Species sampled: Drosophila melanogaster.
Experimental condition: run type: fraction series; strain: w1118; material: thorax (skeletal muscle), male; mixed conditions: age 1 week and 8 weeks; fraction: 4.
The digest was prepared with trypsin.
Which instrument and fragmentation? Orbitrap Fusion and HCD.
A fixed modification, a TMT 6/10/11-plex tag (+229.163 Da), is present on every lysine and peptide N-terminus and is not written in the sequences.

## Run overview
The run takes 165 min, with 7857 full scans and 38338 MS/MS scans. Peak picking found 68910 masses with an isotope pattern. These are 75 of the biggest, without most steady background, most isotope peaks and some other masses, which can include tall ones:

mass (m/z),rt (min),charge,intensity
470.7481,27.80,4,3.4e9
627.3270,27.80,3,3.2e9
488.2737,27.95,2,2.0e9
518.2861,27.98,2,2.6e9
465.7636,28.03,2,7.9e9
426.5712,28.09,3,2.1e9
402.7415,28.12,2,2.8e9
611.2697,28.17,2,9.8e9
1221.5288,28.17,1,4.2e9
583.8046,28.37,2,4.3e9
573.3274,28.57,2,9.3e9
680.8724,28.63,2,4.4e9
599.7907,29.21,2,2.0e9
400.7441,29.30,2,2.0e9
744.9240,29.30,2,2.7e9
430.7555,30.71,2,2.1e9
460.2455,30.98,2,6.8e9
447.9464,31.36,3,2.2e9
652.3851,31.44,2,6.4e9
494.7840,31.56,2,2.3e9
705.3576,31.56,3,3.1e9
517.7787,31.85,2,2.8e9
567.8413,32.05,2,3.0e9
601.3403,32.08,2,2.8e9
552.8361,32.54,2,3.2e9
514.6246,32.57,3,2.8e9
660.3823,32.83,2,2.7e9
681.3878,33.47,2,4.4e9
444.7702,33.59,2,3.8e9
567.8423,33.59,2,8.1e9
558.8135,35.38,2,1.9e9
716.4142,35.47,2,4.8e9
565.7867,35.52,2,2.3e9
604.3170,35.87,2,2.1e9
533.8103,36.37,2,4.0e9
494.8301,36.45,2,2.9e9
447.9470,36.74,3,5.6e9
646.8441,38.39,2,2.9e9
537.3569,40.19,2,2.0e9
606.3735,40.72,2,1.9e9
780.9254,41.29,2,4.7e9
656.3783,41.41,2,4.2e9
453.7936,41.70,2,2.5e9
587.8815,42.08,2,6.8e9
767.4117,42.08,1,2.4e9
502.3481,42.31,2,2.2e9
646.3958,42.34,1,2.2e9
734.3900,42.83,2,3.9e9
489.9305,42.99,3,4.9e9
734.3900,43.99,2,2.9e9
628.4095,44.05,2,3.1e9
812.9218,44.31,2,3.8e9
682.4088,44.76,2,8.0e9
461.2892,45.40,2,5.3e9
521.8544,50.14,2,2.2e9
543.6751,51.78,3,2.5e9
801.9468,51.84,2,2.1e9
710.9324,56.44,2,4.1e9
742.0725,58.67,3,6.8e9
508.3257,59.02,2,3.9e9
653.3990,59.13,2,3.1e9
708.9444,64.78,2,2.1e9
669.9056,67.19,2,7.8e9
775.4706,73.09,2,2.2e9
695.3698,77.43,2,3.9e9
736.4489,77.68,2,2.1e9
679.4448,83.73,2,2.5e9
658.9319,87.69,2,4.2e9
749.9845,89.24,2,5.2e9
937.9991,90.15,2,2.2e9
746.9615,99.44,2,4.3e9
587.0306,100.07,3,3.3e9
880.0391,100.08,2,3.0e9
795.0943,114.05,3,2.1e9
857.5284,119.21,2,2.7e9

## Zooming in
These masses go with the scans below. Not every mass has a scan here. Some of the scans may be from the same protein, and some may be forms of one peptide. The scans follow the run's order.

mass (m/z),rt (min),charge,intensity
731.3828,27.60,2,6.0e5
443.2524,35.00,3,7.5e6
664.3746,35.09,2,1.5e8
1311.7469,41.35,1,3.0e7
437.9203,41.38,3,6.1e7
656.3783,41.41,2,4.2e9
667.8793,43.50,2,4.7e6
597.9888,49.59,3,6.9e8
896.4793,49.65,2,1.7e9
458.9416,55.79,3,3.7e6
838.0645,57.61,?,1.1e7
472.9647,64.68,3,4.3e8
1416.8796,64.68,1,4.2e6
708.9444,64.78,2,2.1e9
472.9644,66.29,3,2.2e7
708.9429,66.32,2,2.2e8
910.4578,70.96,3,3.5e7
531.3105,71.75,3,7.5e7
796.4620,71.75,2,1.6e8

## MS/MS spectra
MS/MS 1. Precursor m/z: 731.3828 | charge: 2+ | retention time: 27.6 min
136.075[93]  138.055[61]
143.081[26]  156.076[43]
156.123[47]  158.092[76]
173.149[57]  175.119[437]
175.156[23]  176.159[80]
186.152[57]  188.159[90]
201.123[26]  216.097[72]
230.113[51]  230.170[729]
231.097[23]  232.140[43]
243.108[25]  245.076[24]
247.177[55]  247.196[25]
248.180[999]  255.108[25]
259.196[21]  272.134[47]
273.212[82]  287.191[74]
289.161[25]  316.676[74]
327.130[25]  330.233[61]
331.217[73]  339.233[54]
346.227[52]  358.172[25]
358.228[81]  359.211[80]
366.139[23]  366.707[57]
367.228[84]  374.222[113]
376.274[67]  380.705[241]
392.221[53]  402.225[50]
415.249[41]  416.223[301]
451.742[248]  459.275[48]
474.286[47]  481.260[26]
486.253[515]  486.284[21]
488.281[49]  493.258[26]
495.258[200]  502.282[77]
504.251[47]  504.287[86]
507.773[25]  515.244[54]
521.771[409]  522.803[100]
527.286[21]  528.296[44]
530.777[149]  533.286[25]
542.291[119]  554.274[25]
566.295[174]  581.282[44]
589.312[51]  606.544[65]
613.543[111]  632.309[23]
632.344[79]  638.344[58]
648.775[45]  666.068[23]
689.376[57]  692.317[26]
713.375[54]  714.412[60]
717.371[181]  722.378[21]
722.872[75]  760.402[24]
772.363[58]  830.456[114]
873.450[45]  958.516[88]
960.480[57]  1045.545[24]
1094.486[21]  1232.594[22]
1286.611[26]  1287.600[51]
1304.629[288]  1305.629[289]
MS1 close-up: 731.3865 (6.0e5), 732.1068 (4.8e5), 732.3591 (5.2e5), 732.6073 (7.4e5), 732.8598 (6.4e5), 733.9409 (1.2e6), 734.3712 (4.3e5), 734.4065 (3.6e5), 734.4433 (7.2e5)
Rank 1: GSQSQLQSQNR
Confidence: near certain, 99%
Fragment matches: 175.119 y1; 289.161 y2; 504.251 y4; 632.309 y5; 873.450 y7; 960.480 y8; 287.191 b1; 374.222 b2; 502.282 b3; 589.312 b4; 717.371 b5; 830.456 b6; 958.516 b7; 1045.545 b8; 158.092 y1-NH3; 272.134 y2-NH3; 259.196 a1; 346.227 a2; 474.286 a3; 689.376 a5; 722.378 parent-H2O^2; 722.872 parent-NH3^2; 230.170 cleaved tag

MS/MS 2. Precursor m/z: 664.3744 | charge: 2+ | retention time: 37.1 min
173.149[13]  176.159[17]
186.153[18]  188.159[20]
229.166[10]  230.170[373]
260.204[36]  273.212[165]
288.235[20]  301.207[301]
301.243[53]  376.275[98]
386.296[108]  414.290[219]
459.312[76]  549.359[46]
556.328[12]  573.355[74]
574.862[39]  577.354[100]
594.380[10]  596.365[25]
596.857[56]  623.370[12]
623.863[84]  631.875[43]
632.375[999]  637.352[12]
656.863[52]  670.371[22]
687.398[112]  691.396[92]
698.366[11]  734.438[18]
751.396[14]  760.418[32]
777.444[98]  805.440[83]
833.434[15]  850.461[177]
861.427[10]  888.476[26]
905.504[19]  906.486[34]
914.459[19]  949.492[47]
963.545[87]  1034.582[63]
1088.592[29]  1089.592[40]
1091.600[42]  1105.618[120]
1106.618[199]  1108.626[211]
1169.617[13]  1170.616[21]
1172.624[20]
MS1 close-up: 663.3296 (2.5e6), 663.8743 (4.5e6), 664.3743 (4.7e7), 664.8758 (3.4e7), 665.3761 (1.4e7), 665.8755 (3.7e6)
Rank 1: AIYNNM[+15.9949]K
Confidence: near certain, 99%
Fragment matches: 376.275 y1; 637.352 y3; 751.396 y4; 914.459 y5; 301.207 b1; 414.290 b2; 577.354 b3; 691.396 b4; 805.440 b5; 459.312 y2-CH4SO; 573.355 y3-CH4SO; 687.398 y4-CH4SO; 850.461 y5-CH4SO; 963.545 y6-CH4SO; 888.476 b6-CH4SO; 273.212 a1; 386.296 a2; 549.359 a3; 777.444 a5; 632.375 parent-CH4SO^2; 230.170 cleaved tag

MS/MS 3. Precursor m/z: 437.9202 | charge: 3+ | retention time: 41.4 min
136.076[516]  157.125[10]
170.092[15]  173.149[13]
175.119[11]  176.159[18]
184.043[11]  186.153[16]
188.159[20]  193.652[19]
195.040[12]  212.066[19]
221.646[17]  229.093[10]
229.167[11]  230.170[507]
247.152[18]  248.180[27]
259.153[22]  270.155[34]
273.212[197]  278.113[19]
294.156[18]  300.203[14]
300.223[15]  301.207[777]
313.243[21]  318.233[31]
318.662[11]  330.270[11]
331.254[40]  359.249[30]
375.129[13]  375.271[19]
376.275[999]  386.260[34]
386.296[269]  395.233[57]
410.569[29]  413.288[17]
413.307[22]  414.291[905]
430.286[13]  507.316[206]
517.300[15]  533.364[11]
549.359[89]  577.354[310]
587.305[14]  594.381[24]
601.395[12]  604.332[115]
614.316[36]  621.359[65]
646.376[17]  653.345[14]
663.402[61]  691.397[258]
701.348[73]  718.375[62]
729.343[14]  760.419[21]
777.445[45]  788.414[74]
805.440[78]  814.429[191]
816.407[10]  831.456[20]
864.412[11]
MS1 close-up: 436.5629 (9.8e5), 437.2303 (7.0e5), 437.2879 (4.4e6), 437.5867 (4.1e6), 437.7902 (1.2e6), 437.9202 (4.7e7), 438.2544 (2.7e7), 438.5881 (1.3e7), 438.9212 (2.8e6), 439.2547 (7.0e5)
Against scan 2, this peptide measures about 16.00 Da lighter. Recurring here: scan 2's b1, b2, b3, b4, b5 and y1. Moved by the same mass: that scan's y3 to 621.359.
Rank 1: AIYNNMK
Confidence: near certain, 98%
Fragment matches: 376.275 y1; 507.316 y2; 621.359 y3; 301.207 b1; 414.291 b2; 577.354 b3; 691.397 b4; 805.440 b5; 359.249 y1-NH3; 604.332 y3-NH3; 718.375 y4-NH3; 788.414 b5-NH3; 273.212 a1; 386.296 a2; 549.359 a3; 663.402 a4; 777.445 a5; 229.093 int(NN); 278.113 int(YN); 136.076 immonium Y; 230.170 cleaved tag

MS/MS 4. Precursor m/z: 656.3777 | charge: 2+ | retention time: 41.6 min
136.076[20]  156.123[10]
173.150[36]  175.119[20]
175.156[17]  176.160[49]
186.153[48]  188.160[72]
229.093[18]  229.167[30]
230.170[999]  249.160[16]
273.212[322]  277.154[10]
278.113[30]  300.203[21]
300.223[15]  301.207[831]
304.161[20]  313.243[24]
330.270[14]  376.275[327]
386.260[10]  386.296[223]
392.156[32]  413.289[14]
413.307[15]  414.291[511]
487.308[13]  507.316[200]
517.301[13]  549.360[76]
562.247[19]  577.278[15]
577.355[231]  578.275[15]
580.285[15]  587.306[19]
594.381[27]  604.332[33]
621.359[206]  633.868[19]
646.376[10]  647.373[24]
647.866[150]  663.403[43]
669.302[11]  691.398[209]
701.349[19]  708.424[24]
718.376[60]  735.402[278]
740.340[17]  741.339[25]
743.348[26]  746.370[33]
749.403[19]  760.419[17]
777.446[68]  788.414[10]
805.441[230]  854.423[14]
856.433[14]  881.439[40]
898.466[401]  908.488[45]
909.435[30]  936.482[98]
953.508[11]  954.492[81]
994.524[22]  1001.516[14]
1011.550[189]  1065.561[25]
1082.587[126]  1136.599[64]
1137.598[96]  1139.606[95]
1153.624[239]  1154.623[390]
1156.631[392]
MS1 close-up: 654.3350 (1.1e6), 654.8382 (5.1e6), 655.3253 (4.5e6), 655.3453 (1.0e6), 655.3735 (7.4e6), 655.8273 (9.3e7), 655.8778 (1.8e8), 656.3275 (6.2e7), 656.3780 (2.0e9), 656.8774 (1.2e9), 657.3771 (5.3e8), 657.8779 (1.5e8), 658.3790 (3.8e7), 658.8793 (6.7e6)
Same neutral mass as scan 3, in a different charge state and at about the same time. The peaks in common include that scan's b1, b2, b3, b4, b5, y1, y2 and y3.
Rank 1: AIYNNMK
Confidence: near certain, 99%
Fragment matches: 376.275 y1; 507.316 y2; 621.359 y3; 735.402 y4; 898.466 y5; 1011.550 y6; 301.207 b1; 414.291 b2; 577.355 b3; 691.398 b4; 805.441 b5; 936.482 b6; 604.332 y3-NH3; 718.376 y4-NH3; 881.439 y5-NH3; 994.524 y6-NH3; 788.414 b5-NH3; 273.212 a1; 386.296 a2; 549.360 a3; 663.403 a4; 777.446 a5; 908.488 a6; 647.373 parent-H2O^2; 647.866 parent-NH3^2; 229.093 int(NN); 249.160 int(IY-CO); 277.154 int(IY); 278.113 int(YN); 392.156 int(YNN); 136.076 immonium Y; 230.170 cleaved tag

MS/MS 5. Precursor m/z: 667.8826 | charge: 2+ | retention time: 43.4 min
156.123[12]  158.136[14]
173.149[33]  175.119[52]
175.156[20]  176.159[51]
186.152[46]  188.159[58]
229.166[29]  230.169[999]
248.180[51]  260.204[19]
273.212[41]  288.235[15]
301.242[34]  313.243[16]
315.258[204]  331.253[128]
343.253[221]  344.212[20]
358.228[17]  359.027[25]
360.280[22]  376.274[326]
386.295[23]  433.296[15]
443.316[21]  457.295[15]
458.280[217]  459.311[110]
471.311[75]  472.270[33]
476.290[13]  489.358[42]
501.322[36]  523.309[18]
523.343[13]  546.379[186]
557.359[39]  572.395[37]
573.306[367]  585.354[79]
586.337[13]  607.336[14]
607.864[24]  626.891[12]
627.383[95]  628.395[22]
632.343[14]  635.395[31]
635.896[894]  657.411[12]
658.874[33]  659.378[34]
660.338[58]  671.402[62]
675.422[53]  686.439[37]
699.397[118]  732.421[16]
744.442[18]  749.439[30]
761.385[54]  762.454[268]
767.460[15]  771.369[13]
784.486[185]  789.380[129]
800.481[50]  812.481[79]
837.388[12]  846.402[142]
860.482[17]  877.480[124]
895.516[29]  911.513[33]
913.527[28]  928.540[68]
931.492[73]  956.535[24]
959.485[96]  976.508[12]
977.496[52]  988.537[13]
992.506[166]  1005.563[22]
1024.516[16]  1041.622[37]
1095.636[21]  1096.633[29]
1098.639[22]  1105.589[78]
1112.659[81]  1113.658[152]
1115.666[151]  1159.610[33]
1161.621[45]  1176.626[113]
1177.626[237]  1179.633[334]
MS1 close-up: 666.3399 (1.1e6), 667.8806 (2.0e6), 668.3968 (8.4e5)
Rank 1: IDDSEGLK
Confidence: near certain, 99%
Fragment matches: 376.274 y1; 489.358 y2; 546.379 y3; 675.422 y4; 762.454 y5; 877.480 y6; 992.506 y7; 343.253 b1; 458.280 b2; 573.306 b3; 660.338 b4; 789.380 b5; 846.402 b6; 959.485 b7; 657.411 y4-H2O; 744.442 y5-H2O; 771.369 b5-H2O; 315.258 a1; 632.343 a4; 761.385 a5; 931.492 a7; 658.874 parent-H2O^2; 230.169 cleaved tag; 659.378 parent-H2O^2 13C

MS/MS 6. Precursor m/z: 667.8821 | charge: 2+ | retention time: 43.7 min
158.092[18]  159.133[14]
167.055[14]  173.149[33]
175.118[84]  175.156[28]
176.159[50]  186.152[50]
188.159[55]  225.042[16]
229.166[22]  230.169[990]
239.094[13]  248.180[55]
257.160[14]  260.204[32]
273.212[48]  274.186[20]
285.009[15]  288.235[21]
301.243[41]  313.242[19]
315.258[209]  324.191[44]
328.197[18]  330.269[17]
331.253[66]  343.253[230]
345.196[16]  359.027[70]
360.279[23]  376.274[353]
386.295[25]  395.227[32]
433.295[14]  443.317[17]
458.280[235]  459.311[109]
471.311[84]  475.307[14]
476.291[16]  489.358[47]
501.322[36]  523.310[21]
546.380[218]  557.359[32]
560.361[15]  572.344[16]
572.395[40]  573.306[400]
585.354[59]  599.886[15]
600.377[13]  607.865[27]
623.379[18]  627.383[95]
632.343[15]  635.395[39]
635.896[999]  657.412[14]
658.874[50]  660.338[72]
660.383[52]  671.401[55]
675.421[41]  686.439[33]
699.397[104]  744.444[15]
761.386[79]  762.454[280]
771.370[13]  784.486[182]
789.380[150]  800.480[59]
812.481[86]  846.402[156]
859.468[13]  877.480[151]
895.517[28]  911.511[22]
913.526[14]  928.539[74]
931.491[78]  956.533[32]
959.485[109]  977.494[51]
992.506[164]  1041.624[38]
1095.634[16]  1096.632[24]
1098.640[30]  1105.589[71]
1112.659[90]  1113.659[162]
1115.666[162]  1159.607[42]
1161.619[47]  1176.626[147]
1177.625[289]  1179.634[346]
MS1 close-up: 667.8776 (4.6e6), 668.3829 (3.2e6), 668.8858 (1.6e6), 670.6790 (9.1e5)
Same precursor as scan 5 and at about the same time. The peaks in common include that scan's b7, y1, y2, y3, y4, y5, y6 and y7.
Rank 1: IDDSEGLK
Confidence: near certain, 99%
Fragment matches: 376.274 y1; 489.358 y2; 546.380 y3; 675.421 y4; 762.454 y5; 877.480 y6; 992.506 y7; 343.253 b1; 458.280 b2; 573.306 b3; 660.338 b4; 789.380 b5; 846.402 b6; 959.485 b7; 657.412 y4-H2O; 744.444 y5-H2O; 859.468 y6-H2O; 771.370 b5-H2O; 315.258 a1; 632.343 a4; 761.386 a5; 931.491 a7; 658.874 parent-H2O^2; 230.169 cleaved tag

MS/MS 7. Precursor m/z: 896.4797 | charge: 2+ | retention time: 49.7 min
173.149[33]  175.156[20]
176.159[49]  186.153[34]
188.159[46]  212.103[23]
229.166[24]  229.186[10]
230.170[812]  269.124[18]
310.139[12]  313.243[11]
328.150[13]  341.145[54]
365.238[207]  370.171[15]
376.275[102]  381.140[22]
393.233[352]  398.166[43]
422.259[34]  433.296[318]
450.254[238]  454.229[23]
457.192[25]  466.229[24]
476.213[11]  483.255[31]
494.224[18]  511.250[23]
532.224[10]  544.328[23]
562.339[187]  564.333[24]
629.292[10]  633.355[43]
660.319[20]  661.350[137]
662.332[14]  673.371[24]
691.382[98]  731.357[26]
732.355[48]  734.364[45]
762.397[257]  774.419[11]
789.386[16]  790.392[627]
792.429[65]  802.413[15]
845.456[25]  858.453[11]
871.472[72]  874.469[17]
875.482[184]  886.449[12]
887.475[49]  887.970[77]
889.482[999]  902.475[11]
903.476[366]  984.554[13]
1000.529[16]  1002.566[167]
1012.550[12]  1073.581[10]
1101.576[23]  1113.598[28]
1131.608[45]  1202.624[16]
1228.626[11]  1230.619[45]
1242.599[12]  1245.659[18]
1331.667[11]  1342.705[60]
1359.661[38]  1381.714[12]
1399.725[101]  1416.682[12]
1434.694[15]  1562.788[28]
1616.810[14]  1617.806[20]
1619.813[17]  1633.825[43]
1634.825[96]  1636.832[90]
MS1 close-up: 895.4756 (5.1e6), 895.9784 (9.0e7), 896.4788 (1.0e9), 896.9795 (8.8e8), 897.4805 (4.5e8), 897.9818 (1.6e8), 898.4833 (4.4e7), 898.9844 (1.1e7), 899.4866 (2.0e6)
Rank 1: YGPNELPTEEGK
Confidence: near certain, 99%
Fragment matches: 376.275 y1; 433.296 y2; 562.339 y3; 691.382 y4; 792.429 y5; 889.482 y6; 1002.566 y7; 1131.608 y8; 1245.659 y9; 1342.705 y10; 1399.725 y11; 393.233 b1; 450.254 b2; 661.350 b4; 790.392 b5; 903.476 b6; 1000.529 b7; 1101.576 b8; 1230.619 b9; 1359.661 b10; 1416.682 b11; 544.328 y3-H2O; 673.371 y4-H2O; 774.419 y5-H2O; 871.472 y6-H2O; 984.554 y7-H2O; 1113.598 y8-H2O; 1228.626 y9-NH3; 1381.714 y11-H2O; 886.449 b6-NH3; 365.238 a1; 422.259 a2; 633.355 a4; 762.397 a5; 875.482 a6; 1073.581 a8; 1202.624 a9; 1331.667 a10; 887.475 parent-H2O^2; 887.970 parent-NH3^2; 212.103 int(PN); 269.124 int(GPN); 310.139 int(PTE-H2O); 328.150 int(PTE); 341.145 int(PNE); 398.166 int(GPNE); 454.229 int(PNEL); 457.192 int(PTEE); 230.170 cleaved tag

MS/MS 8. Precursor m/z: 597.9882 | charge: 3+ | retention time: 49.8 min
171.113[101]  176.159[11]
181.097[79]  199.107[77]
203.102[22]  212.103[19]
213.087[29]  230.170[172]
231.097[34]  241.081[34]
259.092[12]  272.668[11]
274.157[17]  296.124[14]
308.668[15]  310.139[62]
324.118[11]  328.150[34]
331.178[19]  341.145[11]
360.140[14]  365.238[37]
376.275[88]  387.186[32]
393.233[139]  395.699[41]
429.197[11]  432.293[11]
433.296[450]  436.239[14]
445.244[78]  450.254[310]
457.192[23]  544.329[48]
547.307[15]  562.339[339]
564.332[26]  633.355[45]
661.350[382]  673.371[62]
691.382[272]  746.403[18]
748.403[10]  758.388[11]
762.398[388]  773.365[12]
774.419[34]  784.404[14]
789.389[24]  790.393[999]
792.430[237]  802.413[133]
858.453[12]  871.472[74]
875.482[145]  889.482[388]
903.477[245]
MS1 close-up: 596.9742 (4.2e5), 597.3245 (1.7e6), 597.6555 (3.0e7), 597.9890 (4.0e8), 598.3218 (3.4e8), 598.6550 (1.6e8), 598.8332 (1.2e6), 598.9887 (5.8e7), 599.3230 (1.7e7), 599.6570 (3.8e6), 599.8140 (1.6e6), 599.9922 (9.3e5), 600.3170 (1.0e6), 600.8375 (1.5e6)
Same neutral mass as scan 7, in a different charge state and at about the same time. Shared peaks include scan 7's b5, b6, y1, y2, y3, y4, y5 and y6.
Rank 1: YGPNELPTEEGK
Confidence: near certain, 99%
Fragment matches: 376.275 y1; 433.296 y2; 562.339 y3; 691.382 y4; 792.430 y5; 889.482 y6; 445.244 y6^2; 393.233 b1; 450.254 b2; 547.307 b3; 661.350 b4; 790.393 b5; 903.477 b6; 544.329 y3-H2O; 272.668 y3-H2O^2; 673.371 y4-H2O; 774.419 y5-H2O; 871.472 y6-H2O; 436.239 y6-H2O^2; 773.365 b5-NH3; 365.238 a1; 633.355 a4; 762.398 a5; 875.482 a6; 171.113 int(PT-CO); 181.097 int(PT-H2O); 199.107 int(PT); 203.102 int(TE-CO); 212.103 int(PN); 213.087 int(TE-H2O); 231.097 int(TE); 241.081 int(EE-H2O); 259.092 int(EE); 310.139 int(PTE-H2O); 328.150 int(PTE); 341.145 int(PNE); 360.140 int(TEE); 457.192 int(PTEE); 230.170 cleaved tag

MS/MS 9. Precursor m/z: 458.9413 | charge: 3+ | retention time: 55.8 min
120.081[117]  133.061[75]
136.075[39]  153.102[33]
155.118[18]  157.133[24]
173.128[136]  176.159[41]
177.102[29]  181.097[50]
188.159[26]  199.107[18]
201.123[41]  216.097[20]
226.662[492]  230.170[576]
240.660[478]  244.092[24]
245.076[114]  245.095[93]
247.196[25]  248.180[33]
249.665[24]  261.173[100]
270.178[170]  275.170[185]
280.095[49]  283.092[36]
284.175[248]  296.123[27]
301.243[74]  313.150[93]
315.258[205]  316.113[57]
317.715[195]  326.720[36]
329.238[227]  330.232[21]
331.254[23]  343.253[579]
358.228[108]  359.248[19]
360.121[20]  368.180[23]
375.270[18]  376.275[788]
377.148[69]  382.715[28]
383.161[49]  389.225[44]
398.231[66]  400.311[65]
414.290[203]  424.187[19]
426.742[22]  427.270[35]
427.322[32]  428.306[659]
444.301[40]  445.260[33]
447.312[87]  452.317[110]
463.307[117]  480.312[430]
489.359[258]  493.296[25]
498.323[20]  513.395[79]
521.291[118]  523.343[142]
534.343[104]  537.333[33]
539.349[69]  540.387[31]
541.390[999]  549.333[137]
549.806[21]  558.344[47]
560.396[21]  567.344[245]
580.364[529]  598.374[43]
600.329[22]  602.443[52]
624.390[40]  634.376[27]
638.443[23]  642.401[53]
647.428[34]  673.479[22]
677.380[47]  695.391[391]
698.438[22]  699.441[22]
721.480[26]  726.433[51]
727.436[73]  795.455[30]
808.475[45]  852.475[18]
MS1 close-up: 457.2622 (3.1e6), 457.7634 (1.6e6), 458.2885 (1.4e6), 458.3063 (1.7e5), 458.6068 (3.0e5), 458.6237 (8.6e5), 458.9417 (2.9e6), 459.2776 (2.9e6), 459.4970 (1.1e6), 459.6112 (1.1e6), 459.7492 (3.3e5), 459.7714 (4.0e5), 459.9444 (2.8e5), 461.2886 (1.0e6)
Rank 1: LHSLDGFK
Confidence: near certain, 99%
Fragment matches: 376.275 y1; 523.343 y2; 580.364 y3; 695.391 y4; 808.475 y5; 343.253 b1; 480.312 b2; 240.660 b2^2; 567.344 b3; 284.175 b3^2; 795.455 b5; 398.231 b5^2; 852.475 b6; 426.742 b6^2; 359.248 y1-NH3; 677.380 y4-H2O; 549.333 b3-H2O; 275.170 b3-H2O^2; 389.225 b5-H2O^2; 315.258 a1; 452.317 a2; 539.349 a3; 173.128 int(SL-CO); 201.123 int(SL); 120.081 immonium F; 230.170 cleaved tag

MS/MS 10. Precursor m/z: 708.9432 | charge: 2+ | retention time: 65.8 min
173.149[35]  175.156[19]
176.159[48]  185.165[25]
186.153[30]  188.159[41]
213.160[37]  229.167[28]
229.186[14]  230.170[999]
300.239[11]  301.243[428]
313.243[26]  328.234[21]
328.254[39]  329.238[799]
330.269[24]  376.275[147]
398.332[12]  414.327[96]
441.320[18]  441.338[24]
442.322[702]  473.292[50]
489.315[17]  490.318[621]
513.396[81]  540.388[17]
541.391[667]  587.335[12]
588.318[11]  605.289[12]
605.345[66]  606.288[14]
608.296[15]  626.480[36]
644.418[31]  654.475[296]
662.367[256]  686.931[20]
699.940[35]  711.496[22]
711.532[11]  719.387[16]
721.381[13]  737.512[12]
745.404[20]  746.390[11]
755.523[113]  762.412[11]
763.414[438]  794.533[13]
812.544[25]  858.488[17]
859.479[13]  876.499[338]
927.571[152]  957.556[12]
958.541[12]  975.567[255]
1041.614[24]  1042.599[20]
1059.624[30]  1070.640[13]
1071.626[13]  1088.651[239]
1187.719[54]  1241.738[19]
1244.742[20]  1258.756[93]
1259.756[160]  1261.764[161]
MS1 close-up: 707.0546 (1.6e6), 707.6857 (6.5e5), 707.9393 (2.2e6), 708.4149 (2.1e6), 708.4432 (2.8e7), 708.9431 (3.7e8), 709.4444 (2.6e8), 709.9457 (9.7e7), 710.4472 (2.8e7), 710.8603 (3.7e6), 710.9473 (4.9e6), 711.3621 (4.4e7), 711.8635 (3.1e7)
Rank 1: VIVITGDNK
Confidence: near certain, 99%
Fragment matches: 376.275 y1; 490.318 y2; 605.345 y3; 662.367 y4; 763.414 y5; 876.499 y6; 975.567 y7; 1088.651 y8; 329.238 b1; 442.322 b2; 541.391 b3; 654.475 b4; 755.523 b5; 812.544 b6; 927.571 b7; 1041.614 b8; 473.292 y2-NH3; 587.335 y3-H2O; 588.318 y3-NH3; 745.404 y5-H2O; 746.390 y5-NH3; 858.488 y6-H2O; 859.479 y6-NH3; 957.556 y7-H2O; 958.541 y7-NH3; 1070.640 y8-H2O; 1071.626 y8-NH3; 737.512 b5-H2O; 794.533 b6-H2O; 301.243 a1; 414.327 a2; 513.396 a3; 626.480 a4; 699.940 parent-H2O^2; 185.165 int(IV-CO); 213.160 int(IV); 230.170 cleaved tag

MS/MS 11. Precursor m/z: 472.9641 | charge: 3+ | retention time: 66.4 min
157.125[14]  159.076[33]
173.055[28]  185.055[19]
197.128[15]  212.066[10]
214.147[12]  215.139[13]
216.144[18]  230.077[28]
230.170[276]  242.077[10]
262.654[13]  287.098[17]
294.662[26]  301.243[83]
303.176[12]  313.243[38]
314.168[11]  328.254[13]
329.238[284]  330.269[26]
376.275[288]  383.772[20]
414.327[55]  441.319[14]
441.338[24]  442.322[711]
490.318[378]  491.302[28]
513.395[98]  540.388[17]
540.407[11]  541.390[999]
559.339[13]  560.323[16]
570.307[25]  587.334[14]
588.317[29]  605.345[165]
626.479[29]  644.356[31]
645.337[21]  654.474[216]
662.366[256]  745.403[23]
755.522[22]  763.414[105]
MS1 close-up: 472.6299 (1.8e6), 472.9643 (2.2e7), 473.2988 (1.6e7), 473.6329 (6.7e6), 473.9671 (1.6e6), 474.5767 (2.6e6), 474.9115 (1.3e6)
The same neutral mass as scan 10, in a different charge state. Recurring here: that scan's b3, b4, b5, y1, y2, y3, y4 and y5.
Rank 1: VIVITGDNK
Confidence: near certain, 99%
Fragment matches: 376.275 y1; 490.318 y2; 605.345 y3; 303.176 y3^2; 662.366 y4; 763.414 y5; 329.238 b1; 442.322 b2; 541.390 b3; 654.474 b4; 755.522 b5; 587.334 y3-H2O; 588.317 y3-NH3; 294.662 y3-NH3^2; 644.356 y4-H2O; 645.337 y4-NH3; 745.403 y5-H2O; 301.243 a1; 414.327 a2; 513.395 a3; 626.479 a4; 159.076 int(TG); 173.055 int(GD); 197.128 int(IT-H2O); 215.139 int(IT); 230.077 int(DN); 287.098 int(GDN); 230.170 cleaved tag

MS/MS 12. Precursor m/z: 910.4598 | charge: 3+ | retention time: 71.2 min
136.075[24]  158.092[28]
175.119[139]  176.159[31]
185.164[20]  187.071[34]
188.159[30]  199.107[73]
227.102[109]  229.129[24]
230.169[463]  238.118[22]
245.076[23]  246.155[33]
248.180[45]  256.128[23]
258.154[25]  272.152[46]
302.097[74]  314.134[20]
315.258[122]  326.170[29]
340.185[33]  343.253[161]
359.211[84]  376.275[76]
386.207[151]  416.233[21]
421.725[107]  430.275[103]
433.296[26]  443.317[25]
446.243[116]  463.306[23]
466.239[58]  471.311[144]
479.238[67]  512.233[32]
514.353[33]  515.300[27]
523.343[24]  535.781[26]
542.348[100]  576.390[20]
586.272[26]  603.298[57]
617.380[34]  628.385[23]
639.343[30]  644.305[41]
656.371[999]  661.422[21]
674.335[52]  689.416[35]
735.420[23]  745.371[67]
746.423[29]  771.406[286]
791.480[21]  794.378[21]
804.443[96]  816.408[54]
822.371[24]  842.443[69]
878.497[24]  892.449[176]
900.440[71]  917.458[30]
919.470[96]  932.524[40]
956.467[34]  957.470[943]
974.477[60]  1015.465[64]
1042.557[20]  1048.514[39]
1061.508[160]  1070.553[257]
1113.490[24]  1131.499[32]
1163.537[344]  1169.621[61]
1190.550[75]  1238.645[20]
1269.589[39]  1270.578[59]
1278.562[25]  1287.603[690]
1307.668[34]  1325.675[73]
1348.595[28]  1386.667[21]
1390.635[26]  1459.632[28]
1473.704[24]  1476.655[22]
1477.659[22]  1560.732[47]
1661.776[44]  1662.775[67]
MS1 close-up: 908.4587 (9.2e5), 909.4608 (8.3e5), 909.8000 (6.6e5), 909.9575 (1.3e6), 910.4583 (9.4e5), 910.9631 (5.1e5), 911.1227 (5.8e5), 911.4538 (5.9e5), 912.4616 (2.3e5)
Rank 1: ESPLDADLVSSVPESGTAAAHGYAR
Confidence: near certain, 99%
Fragment matches: 175.119 y1; 246.155 y2; 466.239 y4; 603.298 y5; 674.335 y6; 745.371 y7; 816.408 y8; 917.458 y9; 974.477 y10; 1061.508 y11; 1190.550 y12; 1287.603 y13; 644.305 y13^2; 1386.667 y14; 1473.704 y15; 1560.732 y16; 359.211 b1; 446.243 b2; 771.406 b5; 842.443 b6; 957.470 b7; 1070.553 b8; 1169.621 b9; 158.092 y1-NH3; 229.129 y2-NH3; 586.272 y5-NH3; 956.467 y10-H2O; 1269.589 y13-H2O; 1270.578 y13-NH3; 1238.645 b10-H2O; 1325.675 b11-H2O; 515.300 a3; 1042.557 a8; 187.071 int(DA); 199.107 int(PE-CO); 227.102 int(PE); 302.097 int(DAD); 314.134 int(PES); 326.170 int(PLD); 512.233 int(PLDAD); 136.075 immonium Y; 230.169 cleaved tag

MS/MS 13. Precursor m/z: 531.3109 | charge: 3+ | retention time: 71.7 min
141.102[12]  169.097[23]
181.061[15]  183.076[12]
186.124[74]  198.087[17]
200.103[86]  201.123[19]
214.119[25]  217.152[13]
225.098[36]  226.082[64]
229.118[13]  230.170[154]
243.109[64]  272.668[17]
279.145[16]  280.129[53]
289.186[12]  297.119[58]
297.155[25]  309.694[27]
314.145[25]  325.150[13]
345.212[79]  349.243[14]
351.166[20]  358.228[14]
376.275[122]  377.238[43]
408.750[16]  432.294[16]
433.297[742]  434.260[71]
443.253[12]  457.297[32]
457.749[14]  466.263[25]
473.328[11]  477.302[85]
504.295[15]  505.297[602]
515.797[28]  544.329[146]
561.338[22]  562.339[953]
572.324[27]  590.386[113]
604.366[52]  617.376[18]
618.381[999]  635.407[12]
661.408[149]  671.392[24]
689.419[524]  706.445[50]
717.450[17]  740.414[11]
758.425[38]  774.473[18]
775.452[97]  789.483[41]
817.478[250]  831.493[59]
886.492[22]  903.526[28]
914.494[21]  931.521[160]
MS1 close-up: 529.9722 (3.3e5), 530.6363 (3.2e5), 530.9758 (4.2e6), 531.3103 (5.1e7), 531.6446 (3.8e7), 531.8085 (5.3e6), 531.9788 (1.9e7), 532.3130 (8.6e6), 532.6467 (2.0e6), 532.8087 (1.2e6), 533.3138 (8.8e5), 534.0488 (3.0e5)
Rank 1: FGALAQNVEGK
Confidence: near certain, 99%
Fragment matches: 376.275 y1; 433.297 y2; 217.152 y2^2; 562.339 y3; 661.408 y4; 775.452 y5; 377.238 b1; 434.260 b2; 505.297 b3; 618.381 b4; 689.419 b5; 817.478 b6; 931.521 b7; 544.329 y3-H2O; 272.668 y3-H2O^2; 758.425 y5-NH3; 443.253 y6-H2O^2; 914.494 b7-NH3; 349.243 a1; 477.302 a3; 590.386 a4; 789.483 a6; 903.526 a7; 186.124 int(NV-CO); 200.103 int(AQ); 201.123 int(VE-CO); 214.119 int(NV); 229.118 int(VE); 243.109 int(QN); 314.145 int(AQN); 230.170 cleaved tag

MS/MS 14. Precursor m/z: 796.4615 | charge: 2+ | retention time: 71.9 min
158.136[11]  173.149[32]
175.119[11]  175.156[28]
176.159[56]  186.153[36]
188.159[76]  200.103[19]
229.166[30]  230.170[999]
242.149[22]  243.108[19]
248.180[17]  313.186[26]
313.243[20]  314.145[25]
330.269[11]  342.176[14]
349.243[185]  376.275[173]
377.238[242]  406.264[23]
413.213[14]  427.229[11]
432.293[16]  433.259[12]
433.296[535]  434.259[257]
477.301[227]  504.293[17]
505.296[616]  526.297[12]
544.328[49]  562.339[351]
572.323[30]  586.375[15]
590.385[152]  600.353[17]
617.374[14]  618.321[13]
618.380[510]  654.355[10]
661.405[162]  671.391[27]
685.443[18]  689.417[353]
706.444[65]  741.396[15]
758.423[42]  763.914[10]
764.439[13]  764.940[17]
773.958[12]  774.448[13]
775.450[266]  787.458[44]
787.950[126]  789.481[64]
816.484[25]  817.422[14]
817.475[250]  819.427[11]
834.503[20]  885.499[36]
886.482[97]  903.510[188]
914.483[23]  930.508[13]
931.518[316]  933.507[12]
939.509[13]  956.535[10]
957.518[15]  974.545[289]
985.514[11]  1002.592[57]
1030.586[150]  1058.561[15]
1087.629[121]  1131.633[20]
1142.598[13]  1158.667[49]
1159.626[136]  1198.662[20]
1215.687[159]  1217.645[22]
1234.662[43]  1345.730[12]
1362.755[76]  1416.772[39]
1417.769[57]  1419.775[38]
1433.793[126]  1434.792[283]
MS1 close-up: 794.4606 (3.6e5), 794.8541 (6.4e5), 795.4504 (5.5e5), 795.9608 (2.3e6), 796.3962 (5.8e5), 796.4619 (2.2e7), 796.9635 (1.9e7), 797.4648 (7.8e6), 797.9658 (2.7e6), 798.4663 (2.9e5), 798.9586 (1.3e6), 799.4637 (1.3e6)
The same neutral mass as scan 13, in a different charge state and at about the same time. Recurring here: scan 13's b5, b6, b7, y1, y2, y3, y4 and y5.
Rank 1: FGALAQNVEGK
Confidence: near certain, 99%
Fragment matches: 376.275 y1; 433.296 y2; 562.339 y3; 661.405 y4; 775.450 y5; 903.510 y6; 974.545 y7; 1087.629 y8; 1158.667 y9; 1215.687 y10; 377.238 b1; 434.259 b2; 505.296 b3; 618.380 b4; 689.417 b5; 817.475 b6; 931.518 b7; 1030.586 b8; 1159.626 b9; 544.328 y3-H2O; 758.423 y5-NH3; 885.499 y6-H2O; 886.482 y6-NH3; 956.535 y7-H2O; 957.518 y7-NH3; 914.483 b7-NH3; 1142.598 b9-NH3; 349.243 a1; 406.264 a2; 477.301 a3; 590.385 a4; 789.481 a6; 1002.592 a8; 1131.633 a9; 787.458 parent-H2O^2; 787.950 parent-NH3^2; 200.103 int(AQ); 242.149 int(GAL); 243.108 int(QN); 313.186 int(LAQ); 314.145 int(AQN); 342.176 int(QNV); 413.213 int(AQNV); 427.229 int(LAQN); 230.170 cleaved tag

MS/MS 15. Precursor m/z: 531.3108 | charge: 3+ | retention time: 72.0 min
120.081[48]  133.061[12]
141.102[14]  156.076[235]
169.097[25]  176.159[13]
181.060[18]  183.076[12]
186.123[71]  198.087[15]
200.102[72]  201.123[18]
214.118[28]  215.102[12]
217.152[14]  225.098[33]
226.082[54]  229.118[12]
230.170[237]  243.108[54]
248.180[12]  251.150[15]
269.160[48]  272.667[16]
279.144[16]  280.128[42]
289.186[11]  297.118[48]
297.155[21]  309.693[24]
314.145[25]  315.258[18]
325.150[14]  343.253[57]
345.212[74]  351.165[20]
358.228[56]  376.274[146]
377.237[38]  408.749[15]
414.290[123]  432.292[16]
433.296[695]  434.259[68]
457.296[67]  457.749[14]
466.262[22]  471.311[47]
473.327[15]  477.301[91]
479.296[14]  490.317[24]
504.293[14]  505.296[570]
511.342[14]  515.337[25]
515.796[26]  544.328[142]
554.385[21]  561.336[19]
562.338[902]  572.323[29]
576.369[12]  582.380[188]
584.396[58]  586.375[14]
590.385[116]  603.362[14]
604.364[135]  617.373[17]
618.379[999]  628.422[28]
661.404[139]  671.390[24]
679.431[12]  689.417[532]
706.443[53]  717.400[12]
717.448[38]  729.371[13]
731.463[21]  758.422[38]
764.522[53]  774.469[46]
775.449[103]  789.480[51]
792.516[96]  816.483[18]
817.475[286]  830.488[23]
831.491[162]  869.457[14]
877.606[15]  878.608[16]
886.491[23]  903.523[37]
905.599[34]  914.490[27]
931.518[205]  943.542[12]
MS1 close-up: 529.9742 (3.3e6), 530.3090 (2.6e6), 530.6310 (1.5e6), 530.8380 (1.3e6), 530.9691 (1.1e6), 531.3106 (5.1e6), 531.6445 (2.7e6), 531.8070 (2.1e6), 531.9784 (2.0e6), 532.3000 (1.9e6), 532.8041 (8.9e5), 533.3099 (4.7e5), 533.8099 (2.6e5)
Same precursor as scan 13 and at about the same time. Shared peaks include scan 13's b6, b7, y1, y2, y2^2, y3, y4 and y5.
Rank 1: FGALAQNVEGK
Confidence: near certain, 99%
Fragment matches: 376.274 y1; 433.296 y2; 217.152 y2^2; 562.338 y3; 661.404 y4; 775.449 y5; 377.237 b1; 434.259 b2; 505.296 b3; 618.379 b4; 689.417 b5; 817.475 b6; 931.518 b7; 544.328 y3-H2O; 272.667 y3-H2O^2; 758.422 y5-NH3; 914.490 b7-NH3; 477.301 a3; 590.385 a4; 789.480 a6; 903.523 a7; 186.123 int(NV-CO); 200.102 int(AQ); 201.123 int(VE-CO); 214.118 int(NV); 229.118 int(VE); 243.108 int(QN); 314.145 int(AQN); 120.081 immonium F; 230.170 cleaved tag

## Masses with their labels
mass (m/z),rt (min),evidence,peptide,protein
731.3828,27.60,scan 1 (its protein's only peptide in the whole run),GSQSQLQSQNR,AB hydrolase-1 domain-containing protein (E2QCS7) (rests on one peptide)
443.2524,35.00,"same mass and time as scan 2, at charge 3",AIYNNM[+15.9949]K,SERCA
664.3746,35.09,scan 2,AIYNNM[+15.9949]K,SERCA
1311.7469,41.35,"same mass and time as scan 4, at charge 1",AIYNNMK,SERCA
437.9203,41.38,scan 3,AIYNNMK,SERCA
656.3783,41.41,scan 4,AIYNNMK,SERCA
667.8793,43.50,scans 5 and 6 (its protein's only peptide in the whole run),IDDSEGLK,Alg12 (rests on one peptide)
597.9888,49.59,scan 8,YGPNELPTEEGK,SERCA
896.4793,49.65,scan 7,YGPNELPTEEGK,SERCA
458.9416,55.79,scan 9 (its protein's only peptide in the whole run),LHSLDGFK,Efa6 (rests on one peptide)
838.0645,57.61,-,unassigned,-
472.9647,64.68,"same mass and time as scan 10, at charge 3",VIVITGDNK,SERCA
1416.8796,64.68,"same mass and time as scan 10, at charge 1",VIVITGDNK,SERCA
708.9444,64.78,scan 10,VIVITGDNK,SERCA
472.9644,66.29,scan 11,VIVITGDNK,SERCA
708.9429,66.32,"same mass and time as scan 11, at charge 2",VIVITGDNK,SERCA
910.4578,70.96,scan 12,ESPLDADLVSSVPESGTAAAHGYAR,Prat2
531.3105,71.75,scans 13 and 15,FGALAQNVEGK,Prat2
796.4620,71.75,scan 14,FGALAQNVEGK,Prat2

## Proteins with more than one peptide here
- Scans 2, 3, 4, 7, 8, 10 and 11: 3 peptides of Calcium-transporting ATPase sarcoplasmic/endoplasmic reticulum type (SERCA, P22700). These scans cover residues 36-47, 621-629 and 752-758 of its 1020 residues.
- Scans 12, 13, 14 and 15: 2 peptides of Amidophosphoribosyltransferase (Prat2, Q967S0). These scans cover residues 358-382 and 418-428 of its 547 residues.